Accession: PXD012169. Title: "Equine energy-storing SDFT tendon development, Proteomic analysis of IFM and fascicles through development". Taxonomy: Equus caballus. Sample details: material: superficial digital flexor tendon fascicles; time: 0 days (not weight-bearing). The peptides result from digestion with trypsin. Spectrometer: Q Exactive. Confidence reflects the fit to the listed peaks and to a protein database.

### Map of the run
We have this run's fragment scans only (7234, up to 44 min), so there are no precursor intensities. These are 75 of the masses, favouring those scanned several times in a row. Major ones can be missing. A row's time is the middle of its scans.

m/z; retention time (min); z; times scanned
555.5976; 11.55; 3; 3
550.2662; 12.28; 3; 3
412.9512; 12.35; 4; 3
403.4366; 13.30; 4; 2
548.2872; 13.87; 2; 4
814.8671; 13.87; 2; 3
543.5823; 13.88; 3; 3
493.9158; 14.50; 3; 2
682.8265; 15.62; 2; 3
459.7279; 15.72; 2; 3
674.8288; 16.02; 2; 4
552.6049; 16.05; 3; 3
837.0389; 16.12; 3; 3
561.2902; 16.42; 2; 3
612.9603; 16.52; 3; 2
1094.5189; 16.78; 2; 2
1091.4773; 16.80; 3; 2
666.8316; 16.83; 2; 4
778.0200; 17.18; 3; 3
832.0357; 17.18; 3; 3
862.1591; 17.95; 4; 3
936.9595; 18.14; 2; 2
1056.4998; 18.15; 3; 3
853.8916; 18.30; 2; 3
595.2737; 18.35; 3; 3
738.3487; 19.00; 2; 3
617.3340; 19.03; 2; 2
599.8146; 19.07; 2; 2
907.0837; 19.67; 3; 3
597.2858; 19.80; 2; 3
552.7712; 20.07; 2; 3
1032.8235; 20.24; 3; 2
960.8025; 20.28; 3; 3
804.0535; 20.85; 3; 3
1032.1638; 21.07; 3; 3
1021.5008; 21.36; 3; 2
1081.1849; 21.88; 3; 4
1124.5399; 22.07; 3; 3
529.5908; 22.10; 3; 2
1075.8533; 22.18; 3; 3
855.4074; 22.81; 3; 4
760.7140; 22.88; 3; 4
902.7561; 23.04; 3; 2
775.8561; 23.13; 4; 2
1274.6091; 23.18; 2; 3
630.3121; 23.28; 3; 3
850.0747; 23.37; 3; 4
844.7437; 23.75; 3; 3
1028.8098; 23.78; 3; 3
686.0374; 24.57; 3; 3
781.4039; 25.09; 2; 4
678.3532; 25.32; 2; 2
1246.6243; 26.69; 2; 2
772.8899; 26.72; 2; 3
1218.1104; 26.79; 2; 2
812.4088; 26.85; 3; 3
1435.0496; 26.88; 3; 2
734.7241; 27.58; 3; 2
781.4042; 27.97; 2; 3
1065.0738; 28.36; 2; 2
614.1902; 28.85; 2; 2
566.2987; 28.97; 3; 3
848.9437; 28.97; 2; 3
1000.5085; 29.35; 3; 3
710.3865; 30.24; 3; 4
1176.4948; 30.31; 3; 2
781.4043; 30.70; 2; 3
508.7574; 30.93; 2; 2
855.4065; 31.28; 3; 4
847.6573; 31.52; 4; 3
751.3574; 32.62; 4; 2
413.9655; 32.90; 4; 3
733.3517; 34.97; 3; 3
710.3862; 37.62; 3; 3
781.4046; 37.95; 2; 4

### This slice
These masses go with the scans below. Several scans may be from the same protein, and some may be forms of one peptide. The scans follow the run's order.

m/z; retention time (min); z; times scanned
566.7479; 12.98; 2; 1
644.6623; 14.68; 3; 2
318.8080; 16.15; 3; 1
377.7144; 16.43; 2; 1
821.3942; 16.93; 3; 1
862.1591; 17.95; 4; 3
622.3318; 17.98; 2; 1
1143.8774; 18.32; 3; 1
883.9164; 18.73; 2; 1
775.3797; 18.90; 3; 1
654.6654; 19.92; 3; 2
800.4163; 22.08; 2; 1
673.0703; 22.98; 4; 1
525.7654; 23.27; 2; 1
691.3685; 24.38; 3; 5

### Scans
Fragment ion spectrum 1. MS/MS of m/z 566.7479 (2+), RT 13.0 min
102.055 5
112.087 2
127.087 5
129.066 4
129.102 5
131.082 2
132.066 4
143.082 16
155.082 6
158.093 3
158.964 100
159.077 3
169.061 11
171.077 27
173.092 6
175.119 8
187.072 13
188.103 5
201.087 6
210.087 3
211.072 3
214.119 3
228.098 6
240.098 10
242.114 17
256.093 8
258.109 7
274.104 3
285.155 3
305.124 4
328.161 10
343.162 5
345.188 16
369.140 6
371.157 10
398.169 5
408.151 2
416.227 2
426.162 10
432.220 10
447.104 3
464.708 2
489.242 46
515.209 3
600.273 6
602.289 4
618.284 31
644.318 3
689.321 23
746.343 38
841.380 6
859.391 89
Explained peaks:
175.119,y1 +R
345.188,y3 +P[Oxidation]G
432.220,y4 +S
489.242,y5 +G
618.284,y6 +E
689.321,y7 +A
746.343,y8 +G
859.391,y9 +P[Oxidation]
187.072,b2 +EG
274.104,b3 +S
515.209,b6 +P[Oxidation]GA
158.093,y1-NH3
328.161,y3-NH3
600.273,y6-H2O
841.380,y9-H2O
464.708,y10-H2O 2+
169.061,b2-H2O
256.093,b3-H2O
369.140,b4-H2O
426.162,b5-H2O
102.055,a1
159.077,a2
129.066,GA internal
143.082,P[Oxidation]G-CO internal
171.077,P[Oxidation]G internal
173.092,SP[Oxidation]-CO internal
201.087,SP[Oxidation] internal
240.098,GSP[Oxidation]-H2O internal
242.114,P[Oxidation]GA internal
258.109,GSP[Oxidation] internal
371.157,P[Oxidation]GAE internal
112.087,immonium R-NH3
Best candidate: EGSP[Oxidation]GAEGSP[Oxidation]GR
Chance of being right: 75%
Other candidates: none in contention
From: Collagen type I alpha 1 chain (COL1A1, A0A9L0RB71), if the peptide is right

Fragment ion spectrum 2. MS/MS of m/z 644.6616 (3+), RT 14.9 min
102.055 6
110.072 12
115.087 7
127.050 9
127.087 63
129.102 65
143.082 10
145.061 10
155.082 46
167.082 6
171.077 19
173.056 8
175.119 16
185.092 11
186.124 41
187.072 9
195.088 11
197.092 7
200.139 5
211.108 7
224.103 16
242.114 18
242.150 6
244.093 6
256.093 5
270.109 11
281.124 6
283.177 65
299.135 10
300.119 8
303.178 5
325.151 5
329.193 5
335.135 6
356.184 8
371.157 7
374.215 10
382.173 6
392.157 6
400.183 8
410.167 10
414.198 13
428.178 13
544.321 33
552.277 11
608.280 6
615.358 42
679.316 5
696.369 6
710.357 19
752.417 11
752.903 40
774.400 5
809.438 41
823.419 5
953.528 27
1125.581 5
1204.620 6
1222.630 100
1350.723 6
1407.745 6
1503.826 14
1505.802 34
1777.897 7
Explained peaks: no assignments
Best candidate: unidentified

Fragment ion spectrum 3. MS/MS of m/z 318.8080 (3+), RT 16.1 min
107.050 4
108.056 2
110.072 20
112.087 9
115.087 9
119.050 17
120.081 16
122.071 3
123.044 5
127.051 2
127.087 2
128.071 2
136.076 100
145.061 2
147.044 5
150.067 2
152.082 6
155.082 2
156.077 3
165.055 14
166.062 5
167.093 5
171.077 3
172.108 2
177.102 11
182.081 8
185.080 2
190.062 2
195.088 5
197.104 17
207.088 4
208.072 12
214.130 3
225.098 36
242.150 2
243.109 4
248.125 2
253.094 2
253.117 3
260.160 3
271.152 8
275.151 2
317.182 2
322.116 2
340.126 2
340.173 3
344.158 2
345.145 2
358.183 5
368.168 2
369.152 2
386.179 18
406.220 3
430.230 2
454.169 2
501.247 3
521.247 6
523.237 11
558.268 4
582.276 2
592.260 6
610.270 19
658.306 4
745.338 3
Explained peaks:
182.081,y1 +Y
345.145,y2 +Y
501.247,y3 +R
558.268,y4 +G
225.098,b2 +SH
340.126,b3 +D
454.169,b5 +GG
610.270,b6 +R
207.088,b2-H2O
322.116,b3-H2O
592.260,b6-H2O
197.104,a2
582.276,a6
214.130,GR internal
253.094,HD internal
271.152,GGR internal
386.179,DGGR internal
110.072,immonium H
112.087,immonium R-NH3
136.076,immonium Y
Best candidate: SHDGGRYY
Chance of being right: 99%
Other candidates: none in contention
From: Collagen type I alpha 1 chain (COL1A1, A0A9L0RB71)

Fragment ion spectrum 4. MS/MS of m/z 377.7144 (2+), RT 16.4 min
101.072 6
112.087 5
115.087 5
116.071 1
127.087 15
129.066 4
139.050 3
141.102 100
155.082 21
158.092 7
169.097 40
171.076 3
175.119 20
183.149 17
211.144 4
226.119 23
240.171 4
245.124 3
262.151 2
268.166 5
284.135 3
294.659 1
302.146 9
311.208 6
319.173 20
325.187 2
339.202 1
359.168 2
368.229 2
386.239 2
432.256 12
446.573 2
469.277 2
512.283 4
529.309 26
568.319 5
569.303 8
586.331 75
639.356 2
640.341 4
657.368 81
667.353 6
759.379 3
Explained peaks:
175.119,y1 +R
262.151,y2 +S
319.173,y3 +G
432.256,y4 +I
529.309,y5 +P
586.331,y6 +G
657.368,y7 +A
169.097,b2 +PA
226.119,b3 +G
158.092,y1-NH3
245.124,y2-NH3
302.146,y3-NH3
512.283,y5-NH3
568.319,y6-H2O
569.303,y6-NH3
639.356,y7-H2O
640.341,y7-NH3
141.102,a2
101.072,AG-CO internal
127.087,GP-CO internal
129.066,AG internal
155.082,GP internal
183.149,PI-CO internal
211.144,PI internal
268.166,GPI internal
325.187,GPIG internal
339.202,AGPI internal
112.087,immonium R-NH3
Best candidate: PAGPIGSR
Chance of being right: 99%
Other candidates: none in contention
From: Collagen type I alpha 2 chain (COL1A2, F6RTI8)

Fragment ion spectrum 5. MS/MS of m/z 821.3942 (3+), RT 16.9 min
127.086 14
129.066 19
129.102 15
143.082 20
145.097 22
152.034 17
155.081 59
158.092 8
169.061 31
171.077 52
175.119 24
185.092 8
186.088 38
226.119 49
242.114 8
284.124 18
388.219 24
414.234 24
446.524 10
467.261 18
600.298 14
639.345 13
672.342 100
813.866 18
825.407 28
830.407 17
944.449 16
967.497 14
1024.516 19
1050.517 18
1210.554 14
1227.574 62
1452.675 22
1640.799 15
Explained peaks:
175.119,y1 +R
672.342,y7
830.407,y9 +GT
944.449,y10 +N
1227.574,y13 +PGE
1452.675,y16 +PGA
186.088,b2 +GQ
1210.554,y13-NH3
169.061,b2-NH3
158.092,a2
226.119,PGA internal
242.114,P[Oxidation]GA internal
284.124,GEP internal
414.234,VKGE internal
Best candidate: GQP[Oxidation]GAP[Oxidation]GVKGEPGAPGENGTP[Oxidation]GQAGAR
Chance of being right: 20%
Other candidates: GQPGAP[Oxidation]GVKGEP[Oxidation]GAPGENGTP[Oxidation]GQAGAR, 5%; GQP[Oxidation]GAPGVKGEP[Oxidation]GAPGENGTP[Oxidation]GQAGAR, 5%
From: Collagen type I alpha 2 chain (COL1A2, F6RTI8), if the peptide is right

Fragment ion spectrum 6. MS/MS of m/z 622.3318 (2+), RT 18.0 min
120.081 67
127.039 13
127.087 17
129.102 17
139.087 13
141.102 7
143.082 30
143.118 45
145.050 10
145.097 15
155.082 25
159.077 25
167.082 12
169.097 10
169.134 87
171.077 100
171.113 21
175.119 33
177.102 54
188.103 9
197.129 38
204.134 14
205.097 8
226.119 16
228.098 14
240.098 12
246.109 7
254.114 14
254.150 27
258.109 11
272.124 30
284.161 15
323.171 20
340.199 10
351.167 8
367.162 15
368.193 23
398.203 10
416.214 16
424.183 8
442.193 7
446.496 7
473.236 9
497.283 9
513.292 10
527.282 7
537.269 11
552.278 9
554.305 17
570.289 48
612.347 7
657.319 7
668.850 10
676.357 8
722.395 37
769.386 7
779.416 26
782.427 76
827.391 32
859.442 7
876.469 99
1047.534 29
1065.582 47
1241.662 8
Explained peaks:
175.119,y1 +R
497.283,y5
554.305,y6 +G
722.395,y8 +PA
779.416,y9 +G
876.469,y10 +P
1047.534,y12 +GN
197.129,b2 +PV
254.150,b3 +G
368.193,b4 +N
859.442,y10-NH3
351.167,b4-NH3
169.134,a2
340.199,a4
226.119,GPA internal
323.171,PGPA internal
Best candidate: PVGNPGPAGPAGPR
Chance of being right: 99%
Other candidates: none in contention
From: Collagen type I alpha 2 chain (COL1A2, F6RTI8)

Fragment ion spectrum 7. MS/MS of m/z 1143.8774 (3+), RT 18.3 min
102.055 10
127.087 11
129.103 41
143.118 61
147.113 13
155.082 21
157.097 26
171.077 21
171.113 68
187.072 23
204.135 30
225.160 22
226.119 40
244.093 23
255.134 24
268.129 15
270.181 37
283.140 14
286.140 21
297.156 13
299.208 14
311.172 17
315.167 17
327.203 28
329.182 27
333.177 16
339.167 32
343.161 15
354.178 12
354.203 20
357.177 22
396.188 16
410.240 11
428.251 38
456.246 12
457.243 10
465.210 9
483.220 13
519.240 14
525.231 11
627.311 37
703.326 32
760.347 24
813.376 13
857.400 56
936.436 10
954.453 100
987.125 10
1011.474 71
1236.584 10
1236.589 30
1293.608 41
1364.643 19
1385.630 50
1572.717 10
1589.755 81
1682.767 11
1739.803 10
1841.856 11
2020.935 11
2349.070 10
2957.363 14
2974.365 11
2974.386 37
Explained peaks: no assignments
Best candidate: unidentified

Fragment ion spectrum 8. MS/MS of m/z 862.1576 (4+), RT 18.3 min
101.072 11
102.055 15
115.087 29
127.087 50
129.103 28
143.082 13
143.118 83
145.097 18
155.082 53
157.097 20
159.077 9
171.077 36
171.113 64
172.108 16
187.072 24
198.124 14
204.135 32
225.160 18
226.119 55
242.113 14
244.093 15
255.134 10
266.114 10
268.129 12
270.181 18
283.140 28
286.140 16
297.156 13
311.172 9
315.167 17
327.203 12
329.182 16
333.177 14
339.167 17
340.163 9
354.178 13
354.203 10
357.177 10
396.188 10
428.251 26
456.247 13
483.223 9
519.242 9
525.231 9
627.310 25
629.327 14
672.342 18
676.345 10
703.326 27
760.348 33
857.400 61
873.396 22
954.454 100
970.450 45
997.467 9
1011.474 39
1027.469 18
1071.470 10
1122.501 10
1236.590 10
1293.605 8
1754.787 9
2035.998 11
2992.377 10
Explained peaks: no assignments
Best candidate: no reliable match

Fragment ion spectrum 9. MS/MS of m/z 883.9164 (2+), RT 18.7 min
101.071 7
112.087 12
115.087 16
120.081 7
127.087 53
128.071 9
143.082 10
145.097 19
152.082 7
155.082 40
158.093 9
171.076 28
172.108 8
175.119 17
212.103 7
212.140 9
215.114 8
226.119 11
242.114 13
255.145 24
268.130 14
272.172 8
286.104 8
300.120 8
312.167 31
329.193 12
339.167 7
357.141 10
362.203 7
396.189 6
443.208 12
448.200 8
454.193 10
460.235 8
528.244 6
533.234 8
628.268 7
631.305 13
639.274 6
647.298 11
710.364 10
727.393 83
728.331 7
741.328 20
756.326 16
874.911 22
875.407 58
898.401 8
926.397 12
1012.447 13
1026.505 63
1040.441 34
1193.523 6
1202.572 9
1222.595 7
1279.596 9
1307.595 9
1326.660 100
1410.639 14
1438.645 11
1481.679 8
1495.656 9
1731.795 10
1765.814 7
Explained peaks:
175.119,y1 +R
272.172,y2 +P
329.193,y3 +G
460.235,y4 +M
727.393,y7 +PGL
1026.505,y10 +P[Oxidation]GE
1326.660,y13 +SGR
155.082,b2 +GP
741.328,b8
1040.441,b11 +P[Oxidation]GE
1307.595,b14 +PGL
1438.645,b15 +M
1495.656,b16 +G
158.093,y1-NH3
255.145,y2-NH3
312.167,y3-NH3
443.208,y4-NH3
710.364,y7-NH3
1222.595,y12-NH3
1481.679,y15-NH3
127.087,a2
1012.447,a11
1279.596,a14
1410.639,a15
874.911,precursor-H2O 2+
875.407,precursor-NH3 2+
143.082,P[Oxidation]G-CO internal
171.076,P[Oxidation]G internal
212.103,PN internal
300.120,P[Oxidation]GE internal
454.193,P[Oxidation]GEPG internal
112.087,immonium R-NH3
Best candidate: GPNGDSGRP[Oxidation]GEPGLMGPR
Chance of being right: 40%
Other candidates: none in contention
From: Collagen type I alpha 2 chain (COL1A2, F6RTI8), if the peptide is right

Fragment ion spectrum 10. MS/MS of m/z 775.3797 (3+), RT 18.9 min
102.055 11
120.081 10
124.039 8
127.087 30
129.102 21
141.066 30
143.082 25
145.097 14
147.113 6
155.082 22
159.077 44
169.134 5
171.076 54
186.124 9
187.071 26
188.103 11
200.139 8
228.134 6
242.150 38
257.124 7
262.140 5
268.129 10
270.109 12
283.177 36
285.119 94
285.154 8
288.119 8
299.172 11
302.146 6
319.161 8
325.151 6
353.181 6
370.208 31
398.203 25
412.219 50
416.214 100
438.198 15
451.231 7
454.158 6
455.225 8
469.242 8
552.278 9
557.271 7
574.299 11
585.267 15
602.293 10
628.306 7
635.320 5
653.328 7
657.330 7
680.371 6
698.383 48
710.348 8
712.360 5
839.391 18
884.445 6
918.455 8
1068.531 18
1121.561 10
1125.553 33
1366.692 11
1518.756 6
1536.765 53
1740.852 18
Explained peaks:
147.113,y1 +K
262.140,y2 +D
319.161,y3 +G
416.214,y4 +P
698.383,y7 +PGK
884.445,y9 +GE
1068.531,y11 +PS
1125.553,y12 +G
1366.692,y14 +P[Oxidation]K
712.360,y15 2+ +G
1536.765,y16 +P[Oxidation]
1740.852,y18 +GF
187.071,b2 +GE
129.102,y1-H2O
398.203,y4-H2O
680.371,y7-H2O
1518.756,y16-H2O
454.158,b5-NH3
159.077,a2
270.109,PGD internal
283.177,KGP internal
285.119,P[Oxidation]GN internal
285.154,GNI internal
299.172,GP[Oxidation]K internal
370.208,KGPS internal
412.219,P[Oxidation]GP[Oxidation]K internal
455.225,P[Oxidation]GNIG internal
469.242,P[Oxidation]GP[Oxidation]KG internal
552.278,PGKPGD internal
602.293,P[Oxidation]GNIGF internal
102.055,immonium E
120.081,immonium F
Best candidate: GEP[Oxidation]GNIGFP[Oxidation]GP[Oxidation]KGPSGEPGKPGDK
Chance of being right: 70%
Other candidates: none in contention
From: Collagen type I alpha 2 chain (COL1A2, F6RTI8), if the peptide is right

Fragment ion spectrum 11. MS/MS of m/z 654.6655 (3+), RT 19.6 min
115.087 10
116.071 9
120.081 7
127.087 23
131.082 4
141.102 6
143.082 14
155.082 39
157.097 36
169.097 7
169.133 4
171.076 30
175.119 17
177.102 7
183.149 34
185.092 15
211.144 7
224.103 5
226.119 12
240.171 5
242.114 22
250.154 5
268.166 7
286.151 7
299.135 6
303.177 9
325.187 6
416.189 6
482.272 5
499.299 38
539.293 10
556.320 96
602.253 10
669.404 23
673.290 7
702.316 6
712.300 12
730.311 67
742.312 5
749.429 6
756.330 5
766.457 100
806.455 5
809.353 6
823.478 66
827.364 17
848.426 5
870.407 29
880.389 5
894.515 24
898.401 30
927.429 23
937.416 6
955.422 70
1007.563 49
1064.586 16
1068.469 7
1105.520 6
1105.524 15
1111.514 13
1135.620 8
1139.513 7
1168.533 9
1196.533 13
Explained peaks:
175.119,y1 +R
303.177,y3 +GA
499.299,y5 +PV
250.154,y5 2+
556.320,y6 +G
669.404,y7 +I
766.457,y8 +P
823.478,y9 +G
894.515,y10 +A
1007.563,y11 +P[Oxidation]
1064.586,y12 +G
1135.620,y13 +A
416.189,b4
602.253,b6 +GE
673.290,b7 +A
730.311,b8 +G
827.364,b9 +P
898.401,b10 +A
955.422,b11 +G
1068.469,b12 +P[Oxidation]
1139.513,b13 +A
1196.533,b14 +G
286.151,y3-NH3
482.272,y5-NH3
539.293,y6-NH3
749.429,y8-NH3
806.455,y9-NH3
712.300,b8-H2O
809.353,b9-H2O
880.389,b10-H2O
937.416,b11-H2O
702.316,a8
870.407,a10
927.429,a11
1111.514,a13
1168.533,a14
127.087,GP-CO internal
141.102,PA-CO internal
143.082,GP[Oxidation]-CO internal
155.082,GP internal
157.097,VG internal
169.097,PA internal
171.076,GP[Oxidation] internal
183.149,PI-CO internal
185.092,P[Oxidation]A internal
211.144,PI internal
226.119,AGP internal
242.114,AGP[Oxidation] internal
268.166,GPI internal
299.135,GP[Oxidation]AG internal
325.187,GPIG internal
Best candidate: SGDRGEAGPAGP[Oxidation]AGPIGPVGAR
Chance of being right: 90%
Other candidates: none in contention
From: Collagen type I alpha 1 chain (COL1A1, A0A9L0RB71)

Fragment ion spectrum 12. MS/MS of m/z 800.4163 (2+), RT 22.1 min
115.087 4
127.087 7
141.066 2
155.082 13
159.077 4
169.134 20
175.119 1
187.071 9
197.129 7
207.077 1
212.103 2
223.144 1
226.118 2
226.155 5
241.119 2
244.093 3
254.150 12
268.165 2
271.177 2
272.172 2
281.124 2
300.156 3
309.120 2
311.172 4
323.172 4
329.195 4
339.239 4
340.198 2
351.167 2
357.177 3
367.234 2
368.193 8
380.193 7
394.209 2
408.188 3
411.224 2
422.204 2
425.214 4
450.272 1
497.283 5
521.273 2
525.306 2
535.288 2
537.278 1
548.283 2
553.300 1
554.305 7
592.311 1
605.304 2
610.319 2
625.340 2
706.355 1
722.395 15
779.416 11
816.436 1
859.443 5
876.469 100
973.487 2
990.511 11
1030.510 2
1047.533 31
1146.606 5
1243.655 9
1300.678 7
Relative to scan 6, this peptide measures about 356.17 Da heavier. Shared peaks include that scan's y1, y5, y6, y8, y9, y10 and y12. Shifted by that mass: scan 6's b2 to 553.300 (b6 here), b3 to 610.319 (b7 here).
Explained peaks:
175.119,y1 +R
272.172,y2 +P
329.195,y3 +G
497.283,y5 +PA
554.305,y6 +G
625.340,y7 +A
722.395,y8 +P
779.416,y9 +G
876.469,y10 +P
990.511,y11 +N
1047.533,y12 +G
1146.606,y13 +V
1243.655,y14 +P
1300.678,y15 +G
187.071,b2 +GE
300.156,b3 +L
357.177,b4 +G
553.300,b6 +PV
610.319,b7 +G
537.278,y6-NH3
859.443,y10-NH3
973.487,y11-NH3
1030.510,y12-NH3
535.288,b6-H2O
592.311,b7-H2O
706.355,b8-H2O
159.077,a2
525.306,a6
127.087,GP-CO internal
155.082,GP internal
169.134,PV-CO internal
197.129,PV internal
212.103,NP internal
226.118,GPA internal
254.150,GPV internal
268.165,LGP internal
311.172,GPVG internal
323.172,PGPA internal
367.234,LGPV internal
368.193,PVGN internal
380.193,PGPAG internal
394.209,PAGPA internal
Best candidate: GELGPVGNPGPAGPAGPR
Chance of being right: 99%
Other candidates: none in contention
From: Collagen type I alpha 2 chain (COL1A2, F6RTI8)

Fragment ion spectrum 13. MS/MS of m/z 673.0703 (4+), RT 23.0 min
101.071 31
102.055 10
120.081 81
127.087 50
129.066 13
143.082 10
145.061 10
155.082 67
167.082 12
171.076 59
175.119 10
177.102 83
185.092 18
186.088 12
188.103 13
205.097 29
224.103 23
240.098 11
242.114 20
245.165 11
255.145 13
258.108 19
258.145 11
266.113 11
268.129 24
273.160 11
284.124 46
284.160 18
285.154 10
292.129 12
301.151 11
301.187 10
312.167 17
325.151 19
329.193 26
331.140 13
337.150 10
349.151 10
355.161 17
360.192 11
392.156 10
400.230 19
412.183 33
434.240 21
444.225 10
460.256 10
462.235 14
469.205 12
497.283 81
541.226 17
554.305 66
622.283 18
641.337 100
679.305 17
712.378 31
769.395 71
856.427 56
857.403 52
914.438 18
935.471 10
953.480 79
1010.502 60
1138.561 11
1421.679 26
Explained peaks:
175.119,y1 +R
329.193,y3 +GP
400.230,y4 +A
497.283,y5 +P
554.305,y6 +G
641.337,y7 +S
712.378,y8 +A
769.395,y9 +G
856.427,y10 +S
953.480,y11 +P
1010.502,y12 +G
1138.561,y13 +Q
1421.679,y16 +PGE
205.097,b2 +GF
292.129,b3 +S
349.151,b4 +G
462.235,b5 +L
914.438,b10
255.145,y2-NH3
312.167,y3-NH3
935.471,y11-H2O
331.140,b4-H2O
444.225,b5-H2O
177.102,a2
434.240,a5
127.087,GP-CO internal
129.066,GA internal
143.082,P[Oxidation]G-CO internal
145.061,SG internal
155.082,GP internal
167.082,SP-H2O internal
171.076,P[Oxidation]G internal
185.092,SP internal
186.088,QG internal
224.103,GSP-H2O internal
240.098,EQ-H2O internal
242.114,GSP internal
258.108,EQ internal
258.145,SGL internal
266.113,PGE-H2O internal
268.129,GPP[Oxidation] internal
284.124,PGE internal
325.151,GPP[Oxidation]G internal
355.161,PP[Oxidation]GS internal
412.183,PGEQ internal
469.205,PGEQG internal
541.226,P[Oxidation]GSPGE internal
101.071,immonium Q
102.055,immonium E
120.081,immonium F
Best candidate: GFSGLQGPP[Oxidation]GPP[Oxidation]GSPGEQGPSGASGPAGPR
Chance of being right: 40%
Other candidates: GFSGLQGPP[Oxidation]GPPGSP[Oxidation]GEQGPSGASGPAGPR, 20%
From: Collagen type I alpha 1 chain (COL1A1, A0A9L0RB71), if the peptide is right

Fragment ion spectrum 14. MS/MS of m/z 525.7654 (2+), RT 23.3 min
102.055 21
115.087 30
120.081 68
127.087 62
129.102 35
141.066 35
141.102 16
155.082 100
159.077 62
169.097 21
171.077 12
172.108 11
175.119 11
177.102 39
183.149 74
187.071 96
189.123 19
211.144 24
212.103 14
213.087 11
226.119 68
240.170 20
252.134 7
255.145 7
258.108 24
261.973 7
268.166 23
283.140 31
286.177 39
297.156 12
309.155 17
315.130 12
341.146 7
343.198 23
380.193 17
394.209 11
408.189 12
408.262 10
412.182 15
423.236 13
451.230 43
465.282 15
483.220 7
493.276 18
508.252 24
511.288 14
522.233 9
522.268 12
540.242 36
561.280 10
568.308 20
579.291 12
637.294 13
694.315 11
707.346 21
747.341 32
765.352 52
Explained peaks:
189.123,y2 +IG
286.177,y3 +P
343.198,y4 +G
511.288,y6 +PA
568.308,y7 +G
187.071,b2 +GE
258.108,b3 +A
315.130,b4 +G
412.182,b5 +P
483.220,b6 +A
540.242,b7 +G
637.294,b8 +P
765.352,b10 +AG
268.166,y3-H2O
522.233,b7-H2O
747.341,b10-H2O
159.077,a2
226.119,AGP internal
283.140,GPAG internal
297.156,AGPA internal
394.209,PAGPA internal
451.230,PAGPAG internal
102.055,immonium E
Best candidate: GEAGPAGPAGPIG
Chance of being right: 99%
Other candidates: none in contention
From: Collagen type I alpha 1 chain (COL1A1, A0A9L0RB71)

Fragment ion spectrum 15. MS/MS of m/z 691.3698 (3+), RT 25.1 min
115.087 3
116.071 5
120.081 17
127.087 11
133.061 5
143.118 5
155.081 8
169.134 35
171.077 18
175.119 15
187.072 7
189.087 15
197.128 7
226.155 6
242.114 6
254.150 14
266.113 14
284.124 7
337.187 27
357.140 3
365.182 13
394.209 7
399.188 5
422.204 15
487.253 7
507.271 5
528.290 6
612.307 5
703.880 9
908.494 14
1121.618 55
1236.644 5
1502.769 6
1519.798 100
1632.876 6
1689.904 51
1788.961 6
Explained peaks:
175.119,y1 +R
528.290,y6
908.494,y10
1121.618,y12 +GR
1236.644,y13 +D
703.880,y15 2+ +GI
1519.798,y16 +P[Oxidation]
1632.876,y17 +L
1689.904,y18 +G
1788.961,y19 +V
187.072,b2 +EG
284.124,b3 +P
1502.769,y16-NH3
266.113,b3-H2O
365.182,b4-H2O
422.204,b5-H2O
127.087,GP-CO internal
155.081,GP internal
169.134,PV-CO internal
171.077,P[Oxidation]G internal
197.128,PV internal
254.150,GPV internal
399.188,P[Oxidation]GID internal
612.307,P[Oxidation]GIDGR internal
Best candidate: EGPVGLP[Oxidation]GIDGRP[Oxidation]GPIGPAGAR
Chance of being right: 70%
Other candidates: none in contention
From: Collagen type I alpha 2 chain (COL1A2, F6RTI8), if the peptide is right

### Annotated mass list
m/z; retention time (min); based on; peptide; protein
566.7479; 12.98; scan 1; EGSP[Oxidation]GAEGSP[Oxidation]GR (uncertain); COL1A1, if the peptide is right
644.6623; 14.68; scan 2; no label; -
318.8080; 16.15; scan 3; SHDGGRYY; COL1A1
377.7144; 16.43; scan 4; PAGPIGSR; COL1A2
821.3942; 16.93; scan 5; GQP[Oxidation]GAP[Oxidation]GVKGEPGAPGENGTP[Oxidation]GQAGAR (only a guess); COL1A2, if the peptide is right
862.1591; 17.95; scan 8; no label; -
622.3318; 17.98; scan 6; PVGNPGPAGPAGPR; COL1A2
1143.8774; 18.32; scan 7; no label; -
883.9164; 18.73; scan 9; GPNGDSGRP[Oxidation]GEPGLMGPR (only a guess); COL1A2, if the peptide is right
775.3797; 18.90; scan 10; GEP[Oxidation]GNIGFP[Oxidation]GP[Oxidation]KGPSGEPGKPGDK (uncertain); COL1A2, if the peptide is right
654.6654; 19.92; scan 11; SGDRGEAGPAGP[Oxidation]AGPIGPVGAR; COL1A1
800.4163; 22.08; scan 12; GELGPVGNPGPAGPAGPR; COL1A2
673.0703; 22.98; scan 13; GFSGLQGPP[Oxidation]GPP[Oxidation]GSPGEQGPSGASGPAGPR (only a guess); COL1A1, if the peptide is right
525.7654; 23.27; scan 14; GEAGPAGPAGPIG; COL1A1
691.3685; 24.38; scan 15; EGPVGLP[Oxidation]GIDGRP[Oxidation]GPIGPAGAR (uncertain); COL1A2, if the peptide is right

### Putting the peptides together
- Scans 3, 11 and 14: 3 peptides of Collagen type I alpha 1 chain (COL1A1, A0A9L0RB71). These scans cover residues 1054-1075 and 1200-1207 of its 1455 residues. Scans 1 and 13 may belong here too.
- Scans 4, 6 and 12: 3 peptides of Collagen type I alpha 2 chain (COL1A2, F6RTI8). These scans cover residues 263-280 and 600-607 of its 1364 residues. Scans 5, 9, 10 and 15 may belong here too.